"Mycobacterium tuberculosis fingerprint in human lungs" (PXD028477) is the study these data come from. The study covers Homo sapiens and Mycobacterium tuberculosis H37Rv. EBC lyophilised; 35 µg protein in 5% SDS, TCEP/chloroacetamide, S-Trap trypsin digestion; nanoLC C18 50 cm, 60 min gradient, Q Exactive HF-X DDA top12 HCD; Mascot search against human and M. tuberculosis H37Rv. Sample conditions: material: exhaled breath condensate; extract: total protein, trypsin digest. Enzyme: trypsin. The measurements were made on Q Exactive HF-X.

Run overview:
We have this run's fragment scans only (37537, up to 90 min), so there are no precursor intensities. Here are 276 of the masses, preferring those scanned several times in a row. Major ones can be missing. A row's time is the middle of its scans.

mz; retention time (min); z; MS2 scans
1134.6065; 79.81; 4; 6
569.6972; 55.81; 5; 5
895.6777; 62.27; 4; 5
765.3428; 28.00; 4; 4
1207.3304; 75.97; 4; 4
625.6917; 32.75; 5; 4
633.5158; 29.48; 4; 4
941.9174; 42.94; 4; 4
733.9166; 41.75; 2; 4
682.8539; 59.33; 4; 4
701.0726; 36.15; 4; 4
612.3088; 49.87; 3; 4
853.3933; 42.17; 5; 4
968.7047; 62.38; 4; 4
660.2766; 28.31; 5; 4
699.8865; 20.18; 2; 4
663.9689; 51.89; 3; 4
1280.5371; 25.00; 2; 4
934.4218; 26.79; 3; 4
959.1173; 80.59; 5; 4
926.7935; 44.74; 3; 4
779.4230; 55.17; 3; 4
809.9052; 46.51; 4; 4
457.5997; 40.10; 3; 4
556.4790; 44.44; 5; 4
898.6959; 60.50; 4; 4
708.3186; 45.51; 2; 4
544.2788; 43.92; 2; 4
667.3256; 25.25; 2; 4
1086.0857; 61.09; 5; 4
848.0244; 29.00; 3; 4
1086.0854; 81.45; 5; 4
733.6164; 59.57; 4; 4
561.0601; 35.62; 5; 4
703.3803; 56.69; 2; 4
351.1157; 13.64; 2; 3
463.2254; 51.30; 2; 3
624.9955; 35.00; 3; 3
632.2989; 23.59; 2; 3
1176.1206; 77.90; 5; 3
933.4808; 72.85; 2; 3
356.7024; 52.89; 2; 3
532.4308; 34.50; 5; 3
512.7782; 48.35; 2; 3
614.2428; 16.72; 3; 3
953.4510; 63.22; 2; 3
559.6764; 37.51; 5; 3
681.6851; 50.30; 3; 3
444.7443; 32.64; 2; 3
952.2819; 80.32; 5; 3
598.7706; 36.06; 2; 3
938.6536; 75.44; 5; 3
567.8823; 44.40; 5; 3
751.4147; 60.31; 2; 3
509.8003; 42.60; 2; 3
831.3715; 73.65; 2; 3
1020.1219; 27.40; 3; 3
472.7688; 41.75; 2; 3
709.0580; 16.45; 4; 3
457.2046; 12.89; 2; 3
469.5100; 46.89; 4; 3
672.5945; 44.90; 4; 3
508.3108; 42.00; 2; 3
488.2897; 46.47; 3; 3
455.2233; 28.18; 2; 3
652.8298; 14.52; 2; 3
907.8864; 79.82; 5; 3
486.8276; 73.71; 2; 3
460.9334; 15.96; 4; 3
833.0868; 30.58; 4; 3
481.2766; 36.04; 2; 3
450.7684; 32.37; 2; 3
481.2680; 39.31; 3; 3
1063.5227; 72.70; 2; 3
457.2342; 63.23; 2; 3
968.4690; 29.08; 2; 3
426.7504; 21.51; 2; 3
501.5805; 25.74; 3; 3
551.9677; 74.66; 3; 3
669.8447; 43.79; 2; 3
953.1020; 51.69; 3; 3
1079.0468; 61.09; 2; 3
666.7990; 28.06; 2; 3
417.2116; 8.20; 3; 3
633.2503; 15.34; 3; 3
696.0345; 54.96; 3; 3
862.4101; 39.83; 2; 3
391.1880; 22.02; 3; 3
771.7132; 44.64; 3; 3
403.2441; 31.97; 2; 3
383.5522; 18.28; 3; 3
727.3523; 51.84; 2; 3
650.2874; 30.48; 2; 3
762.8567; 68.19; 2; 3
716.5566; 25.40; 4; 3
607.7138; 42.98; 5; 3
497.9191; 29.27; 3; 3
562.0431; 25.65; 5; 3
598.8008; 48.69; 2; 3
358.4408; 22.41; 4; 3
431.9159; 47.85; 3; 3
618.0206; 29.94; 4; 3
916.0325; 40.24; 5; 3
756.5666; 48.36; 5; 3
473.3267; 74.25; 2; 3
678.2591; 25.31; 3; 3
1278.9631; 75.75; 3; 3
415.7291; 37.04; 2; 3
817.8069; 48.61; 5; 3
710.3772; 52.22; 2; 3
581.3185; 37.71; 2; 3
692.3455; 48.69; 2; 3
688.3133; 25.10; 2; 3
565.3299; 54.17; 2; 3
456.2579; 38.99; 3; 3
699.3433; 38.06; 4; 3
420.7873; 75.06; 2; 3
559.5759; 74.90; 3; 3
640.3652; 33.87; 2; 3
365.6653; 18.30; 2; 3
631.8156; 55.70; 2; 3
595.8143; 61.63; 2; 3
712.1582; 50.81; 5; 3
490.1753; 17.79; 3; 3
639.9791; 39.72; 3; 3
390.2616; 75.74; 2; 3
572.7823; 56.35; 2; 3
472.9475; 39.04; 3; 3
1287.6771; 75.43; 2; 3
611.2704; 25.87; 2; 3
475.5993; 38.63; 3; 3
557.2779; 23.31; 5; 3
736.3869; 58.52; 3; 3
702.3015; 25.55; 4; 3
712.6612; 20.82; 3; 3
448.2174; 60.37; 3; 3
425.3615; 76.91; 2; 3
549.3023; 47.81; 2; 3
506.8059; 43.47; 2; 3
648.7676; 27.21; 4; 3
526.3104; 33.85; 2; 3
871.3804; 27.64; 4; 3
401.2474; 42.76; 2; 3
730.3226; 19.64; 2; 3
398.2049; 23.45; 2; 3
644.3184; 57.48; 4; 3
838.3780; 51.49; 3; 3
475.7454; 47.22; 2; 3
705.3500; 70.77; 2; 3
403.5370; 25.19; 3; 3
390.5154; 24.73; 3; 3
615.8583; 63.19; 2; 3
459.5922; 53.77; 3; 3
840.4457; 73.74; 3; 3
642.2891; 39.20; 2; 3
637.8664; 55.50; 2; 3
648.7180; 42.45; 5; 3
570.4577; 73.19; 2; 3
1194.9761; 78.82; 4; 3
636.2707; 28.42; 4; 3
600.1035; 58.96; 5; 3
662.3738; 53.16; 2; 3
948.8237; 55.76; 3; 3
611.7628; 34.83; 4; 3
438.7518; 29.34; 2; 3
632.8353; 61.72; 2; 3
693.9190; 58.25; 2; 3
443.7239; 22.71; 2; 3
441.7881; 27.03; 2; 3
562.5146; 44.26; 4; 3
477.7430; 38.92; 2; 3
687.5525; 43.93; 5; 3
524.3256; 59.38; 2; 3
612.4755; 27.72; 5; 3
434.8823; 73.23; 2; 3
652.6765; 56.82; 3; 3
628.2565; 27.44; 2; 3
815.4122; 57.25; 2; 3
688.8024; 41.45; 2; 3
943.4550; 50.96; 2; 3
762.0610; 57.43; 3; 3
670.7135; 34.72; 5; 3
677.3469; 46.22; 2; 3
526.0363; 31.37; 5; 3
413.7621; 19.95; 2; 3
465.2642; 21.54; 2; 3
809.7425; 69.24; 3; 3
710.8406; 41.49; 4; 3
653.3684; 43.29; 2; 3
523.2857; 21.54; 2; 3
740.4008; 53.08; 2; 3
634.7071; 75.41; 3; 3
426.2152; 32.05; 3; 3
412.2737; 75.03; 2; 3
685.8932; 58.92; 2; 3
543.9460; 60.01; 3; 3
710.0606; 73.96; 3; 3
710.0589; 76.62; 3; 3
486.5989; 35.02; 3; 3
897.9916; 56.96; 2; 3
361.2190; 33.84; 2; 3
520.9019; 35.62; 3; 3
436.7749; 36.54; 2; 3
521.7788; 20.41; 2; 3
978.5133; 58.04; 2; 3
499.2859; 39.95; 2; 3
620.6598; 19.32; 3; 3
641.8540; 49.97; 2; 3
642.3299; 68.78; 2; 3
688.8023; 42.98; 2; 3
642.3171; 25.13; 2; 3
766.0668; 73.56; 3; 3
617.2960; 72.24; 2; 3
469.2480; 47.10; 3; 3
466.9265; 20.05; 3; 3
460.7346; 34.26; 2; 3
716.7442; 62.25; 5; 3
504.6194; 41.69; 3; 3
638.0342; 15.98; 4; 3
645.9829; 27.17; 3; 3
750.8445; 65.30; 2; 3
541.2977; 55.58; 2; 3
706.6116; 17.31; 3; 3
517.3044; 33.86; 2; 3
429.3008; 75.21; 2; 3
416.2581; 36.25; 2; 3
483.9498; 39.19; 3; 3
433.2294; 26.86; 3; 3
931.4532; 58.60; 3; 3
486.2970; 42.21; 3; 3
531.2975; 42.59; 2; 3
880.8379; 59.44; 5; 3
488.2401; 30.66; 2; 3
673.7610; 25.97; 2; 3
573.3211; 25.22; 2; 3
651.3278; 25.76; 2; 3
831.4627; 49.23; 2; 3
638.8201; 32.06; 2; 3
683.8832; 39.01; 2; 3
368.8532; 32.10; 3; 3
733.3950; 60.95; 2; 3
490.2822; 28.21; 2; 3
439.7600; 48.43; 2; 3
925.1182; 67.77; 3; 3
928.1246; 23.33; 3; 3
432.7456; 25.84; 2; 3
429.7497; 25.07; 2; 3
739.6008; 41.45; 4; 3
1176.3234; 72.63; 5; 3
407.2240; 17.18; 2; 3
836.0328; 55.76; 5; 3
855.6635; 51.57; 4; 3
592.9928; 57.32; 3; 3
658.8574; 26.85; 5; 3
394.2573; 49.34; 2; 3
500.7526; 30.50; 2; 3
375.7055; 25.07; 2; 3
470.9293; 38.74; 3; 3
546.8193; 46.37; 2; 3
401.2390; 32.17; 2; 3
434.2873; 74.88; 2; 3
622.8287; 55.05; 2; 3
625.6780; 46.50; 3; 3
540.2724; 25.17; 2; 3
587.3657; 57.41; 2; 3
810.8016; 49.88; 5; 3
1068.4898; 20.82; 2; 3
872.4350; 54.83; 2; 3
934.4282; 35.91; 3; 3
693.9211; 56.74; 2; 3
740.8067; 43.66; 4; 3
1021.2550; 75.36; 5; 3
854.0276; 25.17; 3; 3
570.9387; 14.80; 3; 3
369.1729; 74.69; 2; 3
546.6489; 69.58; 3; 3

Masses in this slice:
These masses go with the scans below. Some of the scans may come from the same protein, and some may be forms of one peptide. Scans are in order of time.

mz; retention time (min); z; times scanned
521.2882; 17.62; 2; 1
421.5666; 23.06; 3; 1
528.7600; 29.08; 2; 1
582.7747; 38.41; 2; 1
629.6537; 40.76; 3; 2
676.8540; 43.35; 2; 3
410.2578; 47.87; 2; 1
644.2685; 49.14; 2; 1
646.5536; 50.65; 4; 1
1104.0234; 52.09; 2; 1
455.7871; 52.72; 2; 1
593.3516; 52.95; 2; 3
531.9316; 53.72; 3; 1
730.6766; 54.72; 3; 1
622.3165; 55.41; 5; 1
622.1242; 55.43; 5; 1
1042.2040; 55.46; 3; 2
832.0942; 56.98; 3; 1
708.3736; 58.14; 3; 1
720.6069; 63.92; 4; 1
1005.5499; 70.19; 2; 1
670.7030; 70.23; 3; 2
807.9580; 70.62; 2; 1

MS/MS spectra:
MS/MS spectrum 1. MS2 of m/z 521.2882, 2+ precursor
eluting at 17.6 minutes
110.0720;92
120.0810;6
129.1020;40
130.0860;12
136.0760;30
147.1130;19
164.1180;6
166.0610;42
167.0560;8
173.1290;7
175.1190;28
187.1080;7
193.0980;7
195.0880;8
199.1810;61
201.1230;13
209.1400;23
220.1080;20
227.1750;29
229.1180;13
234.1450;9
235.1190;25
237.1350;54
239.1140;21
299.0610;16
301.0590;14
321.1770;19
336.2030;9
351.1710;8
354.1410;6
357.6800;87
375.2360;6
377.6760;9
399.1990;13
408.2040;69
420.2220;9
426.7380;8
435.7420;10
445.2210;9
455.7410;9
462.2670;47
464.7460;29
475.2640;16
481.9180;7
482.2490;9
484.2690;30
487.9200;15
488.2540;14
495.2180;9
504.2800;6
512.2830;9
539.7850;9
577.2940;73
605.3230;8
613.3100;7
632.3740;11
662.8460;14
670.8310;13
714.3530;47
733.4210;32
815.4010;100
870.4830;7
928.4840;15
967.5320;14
Putative IDs:
  ILTHDSSIR, very high, 99%
Source protein: Fibrinogen gamma chain (FGG, P02679)
Labelled peaks:
Imm-H 110.07
internal-SI-CO 173.13
y1 175.12
a2 199.18
internal-SI 201.12
b2 227.18
internal-TH 239.11
internal-THD 354.14
y6^2+ 357.68
y3 375.24
y7-H2O^2+ 399.20
y7^2+ 408.20
y8-H2O^2+ 455.74
y4 462.27
y8^2+ 464.75
precursor-H2O^2+ 512.28
y5 577.29
y6 714.35
y7 815.40
y8 928.48

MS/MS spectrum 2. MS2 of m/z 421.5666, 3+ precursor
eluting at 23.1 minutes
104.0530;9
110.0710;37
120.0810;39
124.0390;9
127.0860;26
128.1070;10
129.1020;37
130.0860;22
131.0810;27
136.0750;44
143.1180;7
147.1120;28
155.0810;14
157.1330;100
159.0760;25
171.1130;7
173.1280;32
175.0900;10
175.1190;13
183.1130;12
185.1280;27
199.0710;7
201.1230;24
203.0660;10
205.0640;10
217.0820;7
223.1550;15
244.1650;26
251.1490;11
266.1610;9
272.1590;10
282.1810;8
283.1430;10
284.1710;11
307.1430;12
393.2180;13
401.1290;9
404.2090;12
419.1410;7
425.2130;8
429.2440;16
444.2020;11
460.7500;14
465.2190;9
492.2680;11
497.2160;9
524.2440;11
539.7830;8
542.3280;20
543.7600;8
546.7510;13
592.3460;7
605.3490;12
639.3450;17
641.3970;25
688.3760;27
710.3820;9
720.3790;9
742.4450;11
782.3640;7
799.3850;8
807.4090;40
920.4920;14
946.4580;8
Putative IDs:
  ALSALSDLHAHK, very high, 99%
Source protein: Hemoglobin subunit alpha (HBA1, P69905) (or a close relative)
Labelled peaks:
Imm-H 110.07
y1-H2O 129.10
y1-NH3 130.09
y1 147.11
a2 157.13
b2 185.13
a3 244.17
y2-H2O 266.16
b3 272.16
y2 284.17
y7^2+ 404.21
y8^2+ 460.75
y4 492.27
y10^2+ 539.78
y5 605.35
y6 720.38
y7 807.41
y8 920.49

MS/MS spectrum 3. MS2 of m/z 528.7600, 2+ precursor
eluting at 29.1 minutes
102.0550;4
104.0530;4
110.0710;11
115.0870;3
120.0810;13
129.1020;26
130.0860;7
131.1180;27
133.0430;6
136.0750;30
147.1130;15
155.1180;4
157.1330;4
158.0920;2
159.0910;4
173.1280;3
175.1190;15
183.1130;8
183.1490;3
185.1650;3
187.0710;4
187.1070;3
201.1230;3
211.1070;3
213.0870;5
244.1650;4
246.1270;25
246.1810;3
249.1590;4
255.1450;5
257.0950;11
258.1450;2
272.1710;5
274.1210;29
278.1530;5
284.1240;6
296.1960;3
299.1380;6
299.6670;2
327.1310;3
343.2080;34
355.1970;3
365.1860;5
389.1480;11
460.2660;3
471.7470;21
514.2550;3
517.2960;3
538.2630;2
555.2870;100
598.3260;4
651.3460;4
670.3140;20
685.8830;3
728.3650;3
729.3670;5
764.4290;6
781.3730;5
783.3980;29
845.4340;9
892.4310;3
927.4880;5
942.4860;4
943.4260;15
Putative IDs:
  IC[Carbamidomethyl]LDPDAPR, very high, 99%
Source protein: Platelet basic protein (PPBP, P02775)
Labelled peaks:
Imm-C(cam) 133.04
y1-NH3 158.09
y1 175.12
internal-DA 187.07
internal-DP 213.09
a2 246.13
y2-NH3 255.15
y2 272.17
b2 274.12
internal-PDA 284.12
y3 343.21
internal-C[Carbamidomethyl]LD 389.15
y5-NH3 538.26
y5 555.29
y6 670.31
y7 783.40
y8 943.43

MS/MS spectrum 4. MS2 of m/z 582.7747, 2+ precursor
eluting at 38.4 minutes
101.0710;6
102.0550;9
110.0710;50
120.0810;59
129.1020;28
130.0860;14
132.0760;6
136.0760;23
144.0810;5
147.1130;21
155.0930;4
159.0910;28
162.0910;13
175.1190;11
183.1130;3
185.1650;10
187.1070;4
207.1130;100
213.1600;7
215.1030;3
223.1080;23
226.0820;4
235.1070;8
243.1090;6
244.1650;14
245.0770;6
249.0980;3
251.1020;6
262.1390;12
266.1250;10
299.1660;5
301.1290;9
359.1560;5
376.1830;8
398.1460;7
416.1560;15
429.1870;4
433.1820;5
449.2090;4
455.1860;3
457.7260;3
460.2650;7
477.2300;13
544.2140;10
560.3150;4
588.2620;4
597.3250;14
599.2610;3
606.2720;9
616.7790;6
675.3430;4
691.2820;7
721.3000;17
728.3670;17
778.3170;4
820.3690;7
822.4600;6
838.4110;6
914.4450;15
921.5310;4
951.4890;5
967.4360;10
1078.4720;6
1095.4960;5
Putative IDs:
  SYWMHWVR, moderate, 75%
  another sequence or form, very low, 25%
Source protein: Immunoglobulin heavy variable 3-74 (IGHV3-74, A0A0B4J1X5), if the peptide is right
Labelled peaks:
Imm-H 110.07
Imm-Y 136.08
Imm-W 159.09
y1 175.12
a2 223.11
b2 251.10
y4^2+ 299.17
y6-NH3^2+ 449.21
internal-WMH 455.19
y6^2+ 457.73
y3 460.27
y4 597.33
y5 728.37
y6 914.45

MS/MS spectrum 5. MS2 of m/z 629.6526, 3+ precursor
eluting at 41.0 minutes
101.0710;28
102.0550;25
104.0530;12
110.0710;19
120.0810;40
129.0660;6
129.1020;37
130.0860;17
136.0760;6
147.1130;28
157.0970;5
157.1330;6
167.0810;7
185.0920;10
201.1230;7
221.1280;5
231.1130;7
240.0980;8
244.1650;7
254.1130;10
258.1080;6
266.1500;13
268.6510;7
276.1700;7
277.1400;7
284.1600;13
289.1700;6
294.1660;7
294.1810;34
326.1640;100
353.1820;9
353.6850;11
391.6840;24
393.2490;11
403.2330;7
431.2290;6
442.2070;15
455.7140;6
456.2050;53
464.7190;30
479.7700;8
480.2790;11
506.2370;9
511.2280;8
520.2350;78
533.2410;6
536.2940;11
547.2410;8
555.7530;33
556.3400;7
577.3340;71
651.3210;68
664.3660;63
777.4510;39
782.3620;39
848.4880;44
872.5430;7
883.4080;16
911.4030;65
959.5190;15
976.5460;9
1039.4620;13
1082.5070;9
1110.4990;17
Putative IDs:
  HRLEDMEQALSPSVFK, very high, 99%
Source protein: Plasma protease C1 inhibitor (SERPING1, P05155)
Labelled peaks:
Imm-Q 101.07
Imm-E 102.06
Imm-M 104.05
Imm-H 110.07
Imm-F 120.08
y1-H2O 129.10
y1-NH3 130.09
y1 147.11
internal-SP-CO 157.10
internal-SP-H2O 167.08
internal-SP 185.09
internal-LS 201.12
internal-EQ-H2O 240.10
internal-EQ 258.11
internal-PSV-H2O 266.15
b4^2+ 268.65
y2-H2O 276.17
b2-NH3 277.14
internal-PSV 284.16
y5^2+ 289.17
b2 294.17
y2 294.18
b5^2+ 326.16
b6^2+ 391.68
y3 393.25
internal-PSVF 431.23
b7^2+ 456.21
y9-H2O^2+ 479.77
y4 480.28
b8-H2O^2+ 511.23
b8^2+ 520.24
b4 536.29
b9-NH3^2+ 547.24
b9^2+ 555.75
y5 577.33
b5 651.32
y6 664.37
y7 777.45
b6 782.36
y8 848.49
a7 883.41
b7 911.40
y9-NH3 959.52
y9 976.55
b8 1039.46
a9 1082.51
b9 1110.50

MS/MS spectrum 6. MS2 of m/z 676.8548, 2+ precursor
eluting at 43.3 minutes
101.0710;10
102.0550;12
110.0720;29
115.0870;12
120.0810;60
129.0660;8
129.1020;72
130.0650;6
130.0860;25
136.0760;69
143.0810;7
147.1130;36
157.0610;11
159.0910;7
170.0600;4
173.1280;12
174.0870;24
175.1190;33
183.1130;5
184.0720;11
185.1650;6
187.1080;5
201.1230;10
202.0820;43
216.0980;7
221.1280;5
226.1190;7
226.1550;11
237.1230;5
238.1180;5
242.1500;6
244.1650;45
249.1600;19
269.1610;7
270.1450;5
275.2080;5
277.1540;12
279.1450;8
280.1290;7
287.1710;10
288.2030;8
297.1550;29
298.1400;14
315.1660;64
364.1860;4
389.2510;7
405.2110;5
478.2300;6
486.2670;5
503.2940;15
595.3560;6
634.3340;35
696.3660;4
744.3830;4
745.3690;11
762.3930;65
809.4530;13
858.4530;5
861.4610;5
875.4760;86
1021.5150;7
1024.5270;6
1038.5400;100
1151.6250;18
Putative IDs:
  NTLYLQM[Carbamidomethyl]GSLR, low, 40%
  SVYAGLQTASVEK, very low, 25%
  another sequence or form, very low, 35%
More than one sequence is compatible with the scan.
Source protein: Immunoglobulin heavy variable 3-64 (IGHV3-64, A0A075B6Q5), if the peptide is right
Labelled peaks (first sequence):
Imm-Q 101.07
Imm-Y 136.08
y1 175.12
b2 216.10
y2 288.20
y7 861.46
y8 1024.53

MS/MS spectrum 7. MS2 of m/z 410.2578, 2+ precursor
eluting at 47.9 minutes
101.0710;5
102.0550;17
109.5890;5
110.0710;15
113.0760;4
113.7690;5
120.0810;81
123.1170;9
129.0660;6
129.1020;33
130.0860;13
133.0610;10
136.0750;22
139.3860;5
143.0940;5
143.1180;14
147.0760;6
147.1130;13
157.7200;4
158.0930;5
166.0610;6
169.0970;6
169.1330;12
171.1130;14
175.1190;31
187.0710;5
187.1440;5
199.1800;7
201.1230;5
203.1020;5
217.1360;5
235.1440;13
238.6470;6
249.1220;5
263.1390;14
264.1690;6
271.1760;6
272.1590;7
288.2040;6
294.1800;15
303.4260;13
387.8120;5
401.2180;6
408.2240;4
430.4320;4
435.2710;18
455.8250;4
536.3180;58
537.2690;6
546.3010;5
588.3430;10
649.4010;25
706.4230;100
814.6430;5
Putative IDs:
  LGLTFLR, very high, 99%
Source protein: N-acetylmuramoyl-L-alanine amidase (PGLYRP2, Q96PD5)
Labelled peaks:
Imm-F 120.08
a2 143.12
y1-NH3 158.09
b2 171.11
y1 175.12
internal-TF 249.12
y2-NH3 271.18
internal-GLT 272.16
y2 288.20
y3 435.27
y4 536.32
y5 649.40
y6 706.42

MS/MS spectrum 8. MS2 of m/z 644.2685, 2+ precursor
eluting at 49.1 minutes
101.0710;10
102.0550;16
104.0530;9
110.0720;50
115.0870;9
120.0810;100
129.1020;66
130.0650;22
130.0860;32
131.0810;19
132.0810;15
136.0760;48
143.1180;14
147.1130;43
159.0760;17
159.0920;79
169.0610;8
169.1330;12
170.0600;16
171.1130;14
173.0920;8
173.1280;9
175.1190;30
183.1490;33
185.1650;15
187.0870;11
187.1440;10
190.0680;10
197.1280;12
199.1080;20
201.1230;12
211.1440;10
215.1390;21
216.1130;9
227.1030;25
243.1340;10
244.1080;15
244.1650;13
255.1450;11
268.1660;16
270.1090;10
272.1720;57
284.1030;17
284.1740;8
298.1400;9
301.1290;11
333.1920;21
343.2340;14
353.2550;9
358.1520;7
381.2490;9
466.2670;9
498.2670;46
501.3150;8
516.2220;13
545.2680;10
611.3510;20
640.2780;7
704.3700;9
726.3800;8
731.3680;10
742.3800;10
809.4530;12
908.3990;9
Putative IDs:
  WNNYMMDWK, high, 90%
Source protein: Cholinesterase (BCHE, P06276)
Labelled peaks:
Imm-M 104.05
y1-H2O 129.10
y1-NH3 130.09
Imm-Y 136.08
y1 147.11
Imm-W 159.09
b2-NH3 284.10
b2 301.13
y2 333.19

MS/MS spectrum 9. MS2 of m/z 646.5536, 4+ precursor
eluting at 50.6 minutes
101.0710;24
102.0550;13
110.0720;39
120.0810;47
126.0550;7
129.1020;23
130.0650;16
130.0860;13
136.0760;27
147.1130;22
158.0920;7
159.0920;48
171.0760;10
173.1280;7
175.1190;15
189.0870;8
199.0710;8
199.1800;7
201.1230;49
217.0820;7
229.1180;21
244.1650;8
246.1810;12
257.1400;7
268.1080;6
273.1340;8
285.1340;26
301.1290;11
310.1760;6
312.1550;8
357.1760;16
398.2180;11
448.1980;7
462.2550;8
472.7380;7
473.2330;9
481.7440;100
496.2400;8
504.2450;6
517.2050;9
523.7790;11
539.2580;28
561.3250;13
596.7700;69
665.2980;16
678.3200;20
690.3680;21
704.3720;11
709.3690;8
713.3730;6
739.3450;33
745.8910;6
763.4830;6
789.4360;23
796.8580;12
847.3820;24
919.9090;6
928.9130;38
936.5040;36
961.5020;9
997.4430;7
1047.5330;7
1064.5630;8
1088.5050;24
Putative IDs:
  ESILFHYTDWVDDQRPENYR, very high, 99%
Source protein: Cholinesterase (BCHE, P06276)
Labelled peaks:
Imm-Q 101.07
a1 102.06
Imm-H 110.07
Imm-F 120.08
Imm-Y 136.08
y1-NH3 158.09
Imm-W 159.09
internal-SI-CO 173.13
y1 175.12
a2 189.09
b2-H2O 199.07
internal-SI 201.12
b2 217.08
internal-FH-CO 257.14
internal-HY-CO 273.13
internal-FH 285.13
internal-HY 301.13
b3-H2O 312.16
internal-LFH 398.22
internal-FHY 448.20
y7-H2O^2+ 472.74
y7-NH3^2+ 473.23
y7^2+ 481.74
internal-HYTD 517.21
y8^2+ 539.26
y9^2+ 596.77
y15^3+ 665.30
y5 678.32
b6-H2O 709.37
y11^2+ 739.35
y12^2+ 796.86
y13^2+ 847.38
y14-H2O^2+ 919.91
y14^2+ 928.91
y15^2+ 997.44
b9-H2O 1088.51
Likely co-fragmented peptide: DLQFVEVTDVK (2+, m/z 646.84): y1 147.11, b2 229.12, y2 246.18, b3 357.18, y4 462.26, b4 504.25, y5 561.33, y6 690.37, y7 789.44, y8 936.50, y9 1064.56

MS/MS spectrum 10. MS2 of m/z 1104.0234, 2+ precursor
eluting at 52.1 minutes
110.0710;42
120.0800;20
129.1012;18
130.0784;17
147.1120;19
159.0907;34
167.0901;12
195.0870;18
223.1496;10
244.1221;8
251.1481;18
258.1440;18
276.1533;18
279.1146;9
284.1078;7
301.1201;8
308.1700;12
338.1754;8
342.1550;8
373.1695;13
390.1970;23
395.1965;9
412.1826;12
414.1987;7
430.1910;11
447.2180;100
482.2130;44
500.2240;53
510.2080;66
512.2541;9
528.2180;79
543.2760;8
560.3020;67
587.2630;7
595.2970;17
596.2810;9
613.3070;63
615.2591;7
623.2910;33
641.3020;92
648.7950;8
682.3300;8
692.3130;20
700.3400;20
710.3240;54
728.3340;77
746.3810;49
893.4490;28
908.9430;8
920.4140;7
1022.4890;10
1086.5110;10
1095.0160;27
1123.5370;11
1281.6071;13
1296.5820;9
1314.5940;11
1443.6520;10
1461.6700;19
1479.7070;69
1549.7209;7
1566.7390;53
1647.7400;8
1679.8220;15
Putative IDs:
  EGFGHLSPTGTTEFWLGNEK, very high, 99%
Source protein: Fibrinogen gamma chain (FGG, P02679)
Labelled peaks:
Imm-H 110.07
Imm-F 120.08
y1-H2O 129.10
y1 147.11
Imm-W 159.09
internal-GH 195.09
internal-HL 251.15
y2-H2O 258.14
y2 276.15
internal-GHL 308.17
internal-FGH 342.16
y3-NH3 373.17
y3 390.20
internal-LGNE 414.20
y4-NH3 430.19
y4 447.22
a5 500.22
b5-H2O 510.21
b5 528.22
y5-NH3 543.28
y5 560.30
internal-PTGTTE 587.26
a6 613.31
b6-H2O 623.29
b6 641.30
b13-H2O^2+ 648.80
a7 700.34
b7-H2O 710.32
b7 728.33
y6 746.38
y7 893.45
y16^2+ 908.94
y8 1022.49
precursor-H2O^2+ 1095.02
y9 1123.54
y11 1281.61
b13-H2O 1296.58
b13 1314.59
b14-H2O 1443.65
b14 1461.67
y13 1479.71
y14-NH3 1549.72
y14 1566.74
b15 1647.74
y15 1679.82

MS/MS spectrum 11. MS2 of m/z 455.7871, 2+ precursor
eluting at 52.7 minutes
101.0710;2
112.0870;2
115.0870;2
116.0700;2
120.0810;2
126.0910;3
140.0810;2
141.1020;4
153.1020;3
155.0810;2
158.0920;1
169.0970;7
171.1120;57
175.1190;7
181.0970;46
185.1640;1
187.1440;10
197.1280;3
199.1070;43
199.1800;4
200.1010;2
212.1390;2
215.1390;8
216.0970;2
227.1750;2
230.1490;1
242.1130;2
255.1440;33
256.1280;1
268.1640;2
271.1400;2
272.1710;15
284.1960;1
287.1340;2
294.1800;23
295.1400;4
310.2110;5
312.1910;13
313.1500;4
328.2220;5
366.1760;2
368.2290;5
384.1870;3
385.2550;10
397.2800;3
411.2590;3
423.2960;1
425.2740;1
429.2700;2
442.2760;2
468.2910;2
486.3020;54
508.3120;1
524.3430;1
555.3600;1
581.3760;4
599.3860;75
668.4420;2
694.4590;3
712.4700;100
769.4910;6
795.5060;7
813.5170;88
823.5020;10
Putative IDs:
  PTLLTLPR, very high, 99%
Source protein: Plasma protease C1 inhibitor (SERPING1, P05155)
Labelled peaks:
Imm-R-NH3 112.09
y1-NH3 158.09
a2 171.11
y1 175.12
b2-H2O 181.10
internal-TL-CO 187.14
internal-TL-H2O 197.13
b2 199.11
internal-LL-CO 199.18
internal-TL 215.14
internal-LL 227.18
y2-NH3 255.14
y2 272.17
a3 284.20
b3-H2O 294.18
internal-TLL-H2O 310.21
b3 312.19
internal-TLL 328.22
y3-NH3 368.23
y3 385.26
a4 397.28
b4 425.27
internal-TLLT 429.27
y4-H2O 468.29
y4 486.30
b5-H2O 508.31
y5-H2O 581.38
y5 599.39
y6-H2O 694.46
y6 712.47
y7-H2O 795.51
y7 813.52

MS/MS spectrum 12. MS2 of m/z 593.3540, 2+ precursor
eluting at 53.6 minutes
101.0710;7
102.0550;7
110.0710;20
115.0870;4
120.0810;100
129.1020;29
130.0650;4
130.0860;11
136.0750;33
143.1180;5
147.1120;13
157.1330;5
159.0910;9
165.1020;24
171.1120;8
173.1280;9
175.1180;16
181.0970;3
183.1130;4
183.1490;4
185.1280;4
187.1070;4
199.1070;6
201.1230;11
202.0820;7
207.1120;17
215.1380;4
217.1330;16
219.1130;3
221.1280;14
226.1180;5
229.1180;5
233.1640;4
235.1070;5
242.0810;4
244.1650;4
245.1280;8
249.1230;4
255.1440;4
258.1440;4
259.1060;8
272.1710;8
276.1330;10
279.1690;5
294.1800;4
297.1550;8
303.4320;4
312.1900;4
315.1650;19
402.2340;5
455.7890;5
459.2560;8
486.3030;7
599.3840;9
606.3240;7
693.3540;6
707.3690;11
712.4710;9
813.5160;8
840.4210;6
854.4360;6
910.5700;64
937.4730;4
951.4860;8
Against scan 11, the neutral mass is about 275.13 Da heavier. Shared peaks include scan 11's y1, y2, y4, y5, y6 and y7.
Putative IDs:
  FQPTLLTLPR, very high, 99%
Source protein: Plasma protease C1 inhibitor (SERPING1, P05155)
Labelled peaks:
Imm-Q 101.07
Imm-F 120.08
y1 175.12
y2-NH3 255.14
b2-NH3 259.11
y2 272.17
b2 276.13
internal-PTL-H2O 294.18
internal-PTL 312.19
y8^2+ 455.79
y4 486.30
y5 599.38
y6 712.47
y7 813.52
y8 910.57

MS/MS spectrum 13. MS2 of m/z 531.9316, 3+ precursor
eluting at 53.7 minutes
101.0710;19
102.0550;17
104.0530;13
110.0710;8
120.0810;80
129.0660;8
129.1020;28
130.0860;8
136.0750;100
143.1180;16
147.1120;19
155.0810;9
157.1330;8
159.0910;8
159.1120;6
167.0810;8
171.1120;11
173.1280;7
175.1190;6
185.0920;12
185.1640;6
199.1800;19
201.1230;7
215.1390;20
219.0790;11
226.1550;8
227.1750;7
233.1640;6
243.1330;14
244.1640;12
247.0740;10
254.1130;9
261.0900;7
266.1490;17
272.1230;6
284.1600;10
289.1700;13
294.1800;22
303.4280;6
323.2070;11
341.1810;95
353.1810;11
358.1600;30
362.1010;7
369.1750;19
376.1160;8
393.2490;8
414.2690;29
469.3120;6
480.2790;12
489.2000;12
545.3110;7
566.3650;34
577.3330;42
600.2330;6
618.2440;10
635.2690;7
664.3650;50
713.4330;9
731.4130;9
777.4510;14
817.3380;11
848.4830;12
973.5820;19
Compared with scan 5, this peptide measures about 293.16 Da lighter. Shared peaks include scan 5's y2, y3, y4, y5, y5^2+, y6, y7 and y8. Shifted by that mass: scan 5's b4 to 243.13 (b2 here), b5 to 358.16 (b3 here), b6 to 489.20 (b4 here), b7 to 618.24 (b5 here), b9 to 817.34 (b7 here).
Putative IDs:
  LEDMEQALSPSVFK, very high, 99%
Source protein: Plasma protease C1 inhibitor (SERPING1, P05155)
Labelled peaks:
Imm-Q 101.07
Imm-E 102.06
Imm-M 104.05
Imm-F 120.08
y1-H2O 129.10
y1-NH3 130.09
y1 147.11
a2 215.14
b2 243.13
internal-SPS-H2O 254.11
internal-PSV-H2O 266.15
internal-SPS 272.12
internal-PSV 284.16
y5^2+ 289.17
y2 294.18
b3 358.16
internal-EDM 376.12
y3 393.25
y4 480.28
b4 489.20
y5 577.33
b5-H2O 600.23
b5 618.24
y6 664.37
y7 777.45
b7 817.34
y8 848.48

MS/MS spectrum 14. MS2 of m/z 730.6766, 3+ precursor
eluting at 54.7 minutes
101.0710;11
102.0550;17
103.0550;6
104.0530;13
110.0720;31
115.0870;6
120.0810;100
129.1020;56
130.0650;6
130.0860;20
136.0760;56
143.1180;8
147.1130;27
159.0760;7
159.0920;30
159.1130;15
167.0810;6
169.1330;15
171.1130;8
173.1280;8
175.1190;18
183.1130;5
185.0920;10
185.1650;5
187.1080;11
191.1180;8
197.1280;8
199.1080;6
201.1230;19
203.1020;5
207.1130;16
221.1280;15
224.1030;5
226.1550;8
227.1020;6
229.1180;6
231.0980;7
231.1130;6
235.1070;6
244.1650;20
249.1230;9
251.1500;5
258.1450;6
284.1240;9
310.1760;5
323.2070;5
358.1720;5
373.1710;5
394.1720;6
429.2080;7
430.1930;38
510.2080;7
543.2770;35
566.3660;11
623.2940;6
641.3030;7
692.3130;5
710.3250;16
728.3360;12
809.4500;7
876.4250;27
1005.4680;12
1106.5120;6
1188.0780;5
Putative IDs:
  EGFGHLSPTGTTEFWLGN[Ammonia-loss]EK, low, 40%
  another sequence or form, low, 60%
Source protein: Fibrinogen gamma chain (FGG, P02679), if the peptide is right
Labelled peaks:
a1 102.06
Imm-H 110.07
Imm-F 120.08
y1-H2O 129.10
y1-NH3 130.09
internal-LG-CO 143.12
y1 147.11
a2 159.08
Imm-W 159.09
internal-SP-H2O 167.08
internal-LG 171.11
internal-LS-CO 173.13
internal-LS-H2O 183.11
internal-SP 185.09
internal-PT 199.11
internal-LS 201.12
internal-TT 203.10
internal-TE 231.10
internal-HL 251.15
y2-H2O 258.15
y3 373.17
y4 430.19
b5-H2O 510.21
y5 543.28
b6-H2O 623.29
b6 641.30
b7-H2O 710.33
b7 728.34
y7 876.43
y8 1005.47
y9 1106.51

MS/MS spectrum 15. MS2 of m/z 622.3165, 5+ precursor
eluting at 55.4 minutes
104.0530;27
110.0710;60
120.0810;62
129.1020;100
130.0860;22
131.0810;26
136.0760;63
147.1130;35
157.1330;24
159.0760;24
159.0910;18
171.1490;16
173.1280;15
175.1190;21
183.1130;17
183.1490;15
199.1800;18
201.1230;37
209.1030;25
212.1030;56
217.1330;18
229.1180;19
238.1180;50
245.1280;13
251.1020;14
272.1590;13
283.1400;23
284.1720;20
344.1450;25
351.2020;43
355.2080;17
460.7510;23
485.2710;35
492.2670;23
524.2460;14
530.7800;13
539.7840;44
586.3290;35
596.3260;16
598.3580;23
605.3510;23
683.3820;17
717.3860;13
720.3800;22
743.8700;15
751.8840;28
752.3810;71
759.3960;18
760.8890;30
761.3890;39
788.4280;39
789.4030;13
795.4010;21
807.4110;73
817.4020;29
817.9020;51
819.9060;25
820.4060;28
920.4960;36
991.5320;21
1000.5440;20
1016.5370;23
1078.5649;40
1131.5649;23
Putative IDs:
  KVADALTN[Ammonia-loss]AVAHVDDMPNALSALSDLHAHK, very low, 30%
  KVADALTNAVAHVDDMPN[Ammonia-loss]ALSALSDLHAHK, very low, 5%
  another sequence or form, moderate, 65%
The doubt is over which residue is modified.
Source protein: Hemoglobin subunit alpha (HBA1, P69905) (or a close relative), if the peptide is right
Labelled peaks (first sequence):
Imm-M 104.05
Imm-H 110.07
y1-H2O 129.10
y1-NH3 130.09
y1 147.11
internal-ALS 272.16
internal-PNA 283.14
y2 284.17
y3 355.21
y8^2+ 460.75
b5 485.27
y4 492.27
y10-H2O^2+ 530.78
y10^2+ 539.78
y11^2+ 596.33
b6 598.36
y5 605.35
y6 720.38
b15-NH3^2+ 743.87
b15^2+ 752.38
y7-H2O 789.40
y7 807.41
b16^2+ 817.90
y8 920.50
y9 991.53
y10 1078.56

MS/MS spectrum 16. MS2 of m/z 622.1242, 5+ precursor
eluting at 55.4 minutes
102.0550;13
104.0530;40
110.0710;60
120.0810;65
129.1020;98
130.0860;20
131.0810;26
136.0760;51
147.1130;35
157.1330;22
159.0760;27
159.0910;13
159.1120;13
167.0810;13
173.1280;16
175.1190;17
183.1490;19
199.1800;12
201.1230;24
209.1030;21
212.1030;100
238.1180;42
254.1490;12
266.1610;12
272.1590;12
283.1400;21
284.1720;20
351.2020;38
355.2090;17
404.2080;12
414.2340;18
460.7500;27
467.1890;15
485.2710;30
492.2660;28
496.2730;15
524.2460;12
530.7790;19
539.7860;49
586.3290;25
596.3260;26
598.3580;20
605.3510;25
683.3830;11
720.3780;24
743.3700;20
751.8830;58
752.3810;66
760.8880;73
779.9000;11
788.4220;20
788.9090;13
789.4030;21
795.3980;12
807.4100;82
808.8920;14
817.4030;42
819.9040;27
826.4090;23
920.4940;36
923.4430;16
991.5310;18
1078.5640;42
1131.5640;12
Putative IDs: no reliable match

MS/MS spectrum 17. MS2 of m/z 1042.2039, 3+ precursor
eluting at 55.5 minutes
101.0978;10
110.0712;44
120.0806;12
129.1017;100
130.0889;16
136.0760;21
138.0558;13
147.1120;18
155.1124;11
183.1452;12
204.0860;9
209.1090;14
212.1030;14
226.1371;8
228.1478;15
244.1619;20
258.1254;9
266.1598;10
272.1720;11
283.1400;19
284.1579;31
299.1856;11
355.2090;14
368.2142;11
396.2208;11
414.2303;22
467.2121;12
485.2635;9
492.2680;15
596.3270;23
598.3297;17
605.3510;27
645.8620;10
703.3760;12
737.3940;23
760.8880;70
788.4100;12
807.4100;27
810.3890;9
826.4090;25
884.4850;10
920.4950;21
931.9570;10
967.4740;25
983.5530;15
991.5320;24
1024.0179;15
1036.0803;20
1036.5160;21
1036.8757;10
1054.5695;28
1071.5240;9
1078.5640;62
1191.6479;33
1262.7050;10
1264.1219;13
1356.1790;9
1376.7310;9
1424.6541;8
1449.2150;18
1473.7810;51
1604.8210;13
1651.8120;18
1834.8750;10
Compared with scan 2, the neutral mass is about 1861.91 Da heavier. Shared peaks include scan 2's y1, y4, y5, y7 and y8.
Putative IDs:
  KVADALTNAVAHVDDMPNALSALSDLHAHK, very high, 99%
Source protein: Hemoglobin subunit alpha (HBA1, P69905) (or a close relative)
Labelled peaks:
Imm-H 110.07
y1-H2O 129.10
y1 147.11
internal-PN 212.10
y2-H2O 266.16
internal-PNA 283.14
y3 355.21
b4-H2O 396.22
b4 414.23
y4 492.27
b12^2+ 596.33
y5 605.35
b13^2+ 645.86
b14^2+ 703.38
y14^2+ 737.39
b15^2+ 760.89
y7 807.41
b16^2+ 826.41
b9 884.49
y8 920.50
b18^2+ 931.96
b19^2+ 967.47
b10 983.55
y9 991.53
b20^2+ 1024.02
precursor-NH3^3+ 1036.52
y20^2+ 1071.52
y10 1078.56
b12 1191.65
y24^2+ 1264.12
y26^2+ 1356.18
y13 1376.73
y28^2+ 1449.22
y14 1473.78
y15 1604.82
b16 1651.81
y17 1834.88

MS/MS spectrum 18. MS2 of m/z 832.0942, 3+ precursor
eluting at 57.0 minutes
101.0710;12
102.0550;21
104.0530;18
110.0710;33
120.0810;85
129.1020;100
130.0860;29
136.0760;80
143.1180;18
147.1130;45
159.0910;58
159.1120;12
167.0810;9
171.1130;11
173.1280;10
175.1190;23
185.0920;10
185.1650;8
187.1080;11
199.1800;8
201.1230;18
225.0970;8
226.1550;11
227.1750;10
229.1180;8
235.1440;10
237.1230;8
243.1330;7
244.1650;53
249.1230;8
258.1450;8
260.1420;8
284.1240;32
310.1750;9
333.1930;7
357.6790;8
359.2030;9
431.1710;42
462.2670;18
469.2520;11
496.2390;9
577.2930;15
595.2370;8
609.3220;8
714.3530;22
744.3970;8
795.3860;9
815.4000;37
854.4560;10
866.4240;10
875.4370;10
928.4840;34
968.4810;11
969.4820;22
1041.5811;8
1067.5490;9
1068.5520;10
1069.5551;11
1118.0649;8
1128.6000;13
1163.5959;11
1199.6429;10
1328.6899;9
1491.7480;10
Relative to scan 1, the neutral mass is about 1452.70 Da heavier. Recurring here: scan 1's y1, y4, y5, y6, y6^2+, y7 and y8.
Putative IDs:
  KMLEEIMKYEASILTHDSSIR, very high, 99%
Source protein: Fibrinogen gamma chain (FGG, P02679)
Labelled peaks:
Imm-E 102.06
Imm-M 104.05
Imm-H 110.07
Imm-Y 136.08
y1 175.12
b2 260.14
y6^2+ 357.68
y4 462.27
y5 577.29
y6 714.35
b6 744.40
y7 815.40
b7 875.44
y8 928.48
y19^2+ 1118.06
y10 1128.60
y11 1199.64
y12 1328.69
y13 1491.75

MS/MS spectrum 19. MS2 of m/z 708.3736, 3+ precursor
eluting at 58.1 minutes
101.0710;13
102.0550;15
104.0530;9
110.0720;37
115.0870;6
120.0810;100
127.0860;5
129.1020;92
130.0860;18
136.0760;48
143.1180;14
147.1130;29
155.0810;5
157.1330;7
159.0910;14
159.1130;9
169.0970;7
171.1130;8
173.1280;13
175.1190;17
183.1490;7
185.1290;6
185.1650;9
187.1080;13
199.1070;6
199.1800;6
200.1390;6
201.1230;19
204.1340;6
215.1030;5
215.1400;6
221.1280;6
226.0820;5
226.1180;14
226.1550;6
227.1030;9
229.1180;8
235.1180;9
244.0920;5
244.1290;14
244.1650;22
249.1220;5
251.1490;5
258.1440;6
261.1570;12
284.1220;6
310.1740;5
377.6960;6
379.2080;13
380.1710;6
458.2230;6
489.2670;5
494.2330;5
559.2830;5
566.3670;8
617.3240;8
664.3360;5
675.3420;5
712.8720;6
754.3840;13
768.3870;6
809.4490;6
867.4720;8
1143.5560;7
Putative IDs:
  VDKDLQSLEDILHQVENK, very high, 99%
Source protein: Fibrinogen gamma chain (FGG, P02679)
Labelled peaks:
Imm-Q 101.07
Imm-E 102.06
Imm-H 110.07
y1-H2O 129.10
y1-NH3 130.09
y1 147.11
a2 187.11
b2 215.10
y2-NH3 244.13
y2 261.16
y6^2+ 377.70
internal-LHQ 379.21
b4 458.22
y4 489.27
internal-HQVE 494.23
y5 617.32
y12^2+ 712.87
y6 754.38
b7-H2O 768.39
y7 867.47
b10 1143.56

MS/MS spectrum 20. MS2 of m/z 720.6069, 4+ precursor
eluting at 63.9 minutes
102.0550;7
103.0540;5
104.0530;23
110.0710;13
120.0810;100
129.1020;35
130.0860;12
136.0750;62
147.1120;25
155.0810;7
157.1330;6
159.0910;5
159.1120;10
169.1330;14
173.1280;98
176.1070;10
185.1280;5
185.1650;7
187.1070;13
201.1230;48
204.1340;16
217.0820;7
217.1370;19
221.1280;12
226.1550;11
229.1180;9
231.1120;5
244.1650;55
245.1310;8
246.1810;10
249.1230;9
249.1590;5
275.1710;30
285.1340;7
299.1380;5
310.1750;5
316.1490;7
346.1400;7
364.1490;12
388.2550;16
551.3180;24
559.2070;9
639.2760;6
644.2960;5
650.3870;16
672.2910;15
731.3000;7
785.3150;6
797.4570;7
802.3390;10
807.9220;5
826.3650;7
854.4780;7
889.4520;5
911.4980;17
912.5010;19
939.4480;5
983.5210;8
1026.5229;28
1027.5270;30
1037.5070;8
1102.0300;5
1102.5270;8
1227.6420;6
Putative IDs:
  FHC[Carbamidomethyl]NIPGLYYFAYHITVYMKDVK, high, 90%
Source protein: Adiponectin (ADIPOQ, Q15848)
Labelled peaks:
Imm-M 104.05
Imm-H 110.07
Imm-F 120.08
y1-H2O 129.10
y1-NH3 130.09
Imm-Y 136.08
y1 147.11
y2 246.18
b2 285.13
b4 559.21
a5 644.30
b5 672.29
y13^2+ 807.92
b7 826.37
y14^2+ 889.45
b8 939.45
y8 983.52
y16^2+ 1027.53
Likely co-fragmented peptide: IMNGEADAMSLDGGFVYIAGK (3+, m/z 720.34): y2 204.13, b2 245.13, y3 275.17, y4 388.26, y5 551.32, y6 650.39, b7 731.30, y7 797.46, b8 802.34, y8 854.48, y9 911.50, y10 1026.52

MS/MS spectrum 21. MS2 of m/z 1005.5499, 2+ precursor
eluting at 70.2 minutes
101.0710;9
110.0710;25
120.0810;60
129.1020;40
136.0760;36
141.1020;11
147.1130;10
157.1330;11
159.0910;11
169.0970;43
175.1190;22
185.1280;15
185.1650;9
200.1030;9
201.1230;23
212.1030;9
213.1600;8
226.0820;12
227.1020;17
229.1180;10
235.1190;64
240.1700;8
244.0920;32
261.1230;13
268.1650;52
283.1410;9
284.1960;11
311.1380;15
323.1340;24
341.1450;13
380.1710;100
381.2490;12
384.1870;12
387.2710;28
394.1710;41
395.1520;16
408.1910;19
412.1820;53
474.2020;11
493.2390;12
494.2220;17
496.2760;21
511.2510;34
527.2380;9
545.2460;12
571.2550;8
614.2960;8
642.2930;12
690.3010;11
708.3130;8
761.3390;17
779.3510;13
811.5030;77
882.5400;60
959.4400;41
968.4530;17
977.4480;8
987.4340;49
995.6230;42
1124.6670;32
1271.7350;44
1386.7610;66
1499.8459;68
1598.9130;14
Putative IDs:
  ENPAVIDFELAPIVDLVR, very high, 99%
Source protein: Complement component C6 (C6, P13671)
Labelled peaks:
Imm-F 120.08
internal-PA-CO 141.10
internal-LA-CO 157.13
internal-PA 169.10
y1 175.12
internal-LA 185.13
internal-VI-CO 185.17
internal-ID-CO 201.12
internal-NP 212.10
internal-VI 213.16
b2-H2O 226.08
internal-ID 229.12
b2 244.09
internal-PAV 268.17
internal-NPA 283.14
internal-AVI 284.20
b3-H2O 323.13
b3 341.15
internal-PAVI 381.25
a4 384.19
y3 387.27
b4-H2O 394.17
b4-NH3 395.15
b4 412.18
b5-H2O 493.24
b5-NH3 494.22
internal-PAVID 496.28
b5 511.25
y7 811.50
y8 882.54
y9 995.62
y10 1124.67
y11 1271.74
y12 1386.76
y13 1499.85
y14 1598.91

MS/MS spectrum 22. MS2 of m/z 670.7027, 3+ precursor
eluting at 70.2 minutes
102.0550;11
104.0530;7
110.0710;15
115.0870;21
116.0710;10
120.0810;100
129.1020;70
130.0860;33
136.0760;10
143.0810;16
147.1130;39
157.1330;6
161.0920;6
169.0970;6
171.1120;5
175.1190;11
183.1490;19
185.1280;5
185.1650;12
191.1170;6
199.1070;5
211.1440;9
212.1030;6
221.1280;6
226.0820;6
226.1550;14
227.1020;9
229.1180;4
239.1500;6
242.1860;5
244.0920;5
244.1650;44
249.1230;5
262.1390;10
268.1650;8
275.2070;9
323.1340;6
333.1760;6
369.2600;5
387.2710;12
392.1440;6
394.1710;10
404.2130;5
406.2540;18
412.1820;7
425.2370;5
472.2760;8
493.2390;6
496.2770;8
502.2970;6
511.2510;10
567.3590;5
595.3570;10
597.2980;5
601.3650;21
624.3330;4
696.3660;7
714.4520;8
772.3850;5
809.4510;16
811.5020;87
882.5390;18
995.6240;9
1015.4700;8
Same neutral mass as scan 21, in a different charge state and at about the same time. Recurring here: that scan's b2, b4, b5, y1, y3, y7, y8 and y9.
Putative IDs:
  ENPAVIDFELAPIVDLVR, very high, 99%
Source protein: Complement component C6 (C6, P13671)
Labelled peaks:
a1 102.06
Imm-F 120.08
internal-LA-CO 157.13
internal-PA 169.10
internal-AV 171.11
y1 175.12
internal-PI-CO 183.15
internal-LA 185.13
internal-PI 211.14
internal-NP 212.10
b2-H2O 226.08
internal-ID 229.12
b2 244.09
internal-PAV 268.17
b3-H2O 323.13
y3-H2O 369.26
y3 387.27
internal-DFE 392.14
b4-H2O 394.17
y7^2+ 406.25
b4 412.18
internal-PIVD 425.24
b5-H2O 493.24
internal-PAVID 496.28
y4 502.30
b5 511.25
y5 601.37
b6 624.33
y6 714.45
y7 811.50
y8 882.54
y9 995.62
b9 1015.47

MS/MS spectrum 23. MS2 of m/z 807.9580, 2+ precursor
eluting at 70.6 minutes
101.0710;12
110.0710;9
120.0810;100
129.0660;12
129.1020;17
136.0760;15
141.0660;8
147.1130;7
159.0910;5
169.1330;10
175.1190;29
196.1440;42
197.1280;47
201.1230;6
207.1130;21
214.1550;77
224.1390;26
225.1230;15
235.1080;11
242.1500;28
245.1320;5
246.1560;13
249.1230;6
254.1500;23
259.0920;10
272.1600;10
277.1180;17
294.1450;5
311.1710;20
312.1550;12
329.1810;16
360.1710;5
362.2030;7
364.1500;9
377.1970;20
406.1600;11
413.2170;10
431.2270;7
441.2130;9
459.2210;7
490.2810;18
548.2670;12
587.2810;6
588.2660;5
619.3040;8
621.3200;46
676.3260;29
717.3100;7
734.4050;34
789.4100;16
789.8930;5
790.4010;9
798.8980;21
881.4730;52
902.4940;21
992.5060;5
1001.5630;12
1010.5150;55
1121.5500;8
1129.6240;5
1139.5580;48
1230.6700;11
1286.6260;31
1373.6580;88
Putative IDs:
  ASLLTQVLLGAGENTK, high, 90%
Source protein: Plasma protease C1 inhibitor (SERPING1, P05155)
Labelled peaks:
Imm-Q 101.07
y1-H2O 129.10
b2-H2O 141.07
y1 147.11
b3-H2O 254.15
b3 272.16
y3 362.20
y5 548.27
y6 619.30
y7 676.33
y8 789.41
y9 902.49
y10 1001.56
y11 1129.62
y12 1230.67

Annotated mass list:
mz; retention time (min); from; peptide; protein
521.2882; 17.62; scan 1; ILTHDSSIR; FGG
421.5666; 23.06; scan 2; ALSALSDLHAHK; HBA1 (or a close relative)
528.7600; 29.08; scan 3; IC[Carbamidomethyl]LDPDAPR; PPBP
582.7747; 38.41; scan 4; SYWMHWVR (uncertain); IGHV3-74, if the peptide is right
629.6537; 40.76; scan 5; HRLEDMEQALSPSVFK; SERPING1
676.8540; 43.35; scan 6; NTLYLQM[Carbamidomethyl]GSLR (only a guess); IGHV3-64, if the peptide is right
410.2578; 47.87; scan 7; LGLTFLR; PGLYRP2
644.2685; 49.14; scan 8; WNNYMMDWK; BCHE
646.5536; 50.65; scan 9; ESILFHYTDWVDDQRPENYR; BCHE
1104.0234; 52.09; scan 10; EGFGHLSPTGTTEFWLGNEK; FGG
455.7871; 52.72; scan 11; PTLLTLPR; SERPING1
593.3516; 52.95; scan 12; FQPTLLTLPR; SERPING1
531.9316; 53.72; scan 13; LEDMEQALSPSVFK; SERPING1
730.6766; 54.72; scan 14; EGFGHLSPTGTTEFWLGN[Ammonia-loss]EK (only a guess); FGG, if the peptide is right
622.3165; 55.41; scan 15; KVADALTN[Ammonia-loss]AVAHVDDMPNALSALSDLHAHK (only a guess); HBA1 (or a close relative), if the peptide is right
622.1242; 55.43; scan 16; unknown; -
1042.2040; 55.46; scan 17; KVADALTNAVAHVDDMPNALSALSDLHAHK; HBA1 (or a close relative)
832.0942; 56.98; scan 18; KMLEEIMKYEASILTHDSSIR; FGG
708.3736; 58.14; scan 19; VDKDLQSLEDILHQVENK; FGG
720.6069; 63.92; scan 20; FHC[Carbamidomethyl]NIPGLYYFAYHITVYMKDVK; ADIPOQ
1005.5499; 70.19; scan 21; ENPAVIDFELAPIVDLVR; C6
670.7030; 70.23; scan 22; ENPAVIDFELAPIVDLVR; C6
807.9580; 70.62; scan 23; ASLLTQVLLGAGENTK; SERPING1

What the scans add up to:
- Scans 1, 10, 18 and 19: 4 peptides of Fibrinogen gamma chain (FGG, P02679). These scans cover residues 62-79, 114-134 and 239-258 of its 453 residues. Scan 14 may belong here too.
- Scans 2 and 17: 2 peptides of Hemoglobin subunit alpha (HBA1, P69905). These scans cover residues 62-91 of its 142 residues. Scan 15 may belong here too.
- Scans 5, 11, 12, 13 and 23: 5 peptides of Plasma protease C1 inhibitor (SERPING1, P05155). These scans cover residues 175-190, 365-380 and 391-400 of its 500 residues.
- Scans 8 and 9: 2 peptides of Cholinesterase (BCHE, P06276). These scans cover residues 395-414 and 578-586 of its 602 residues.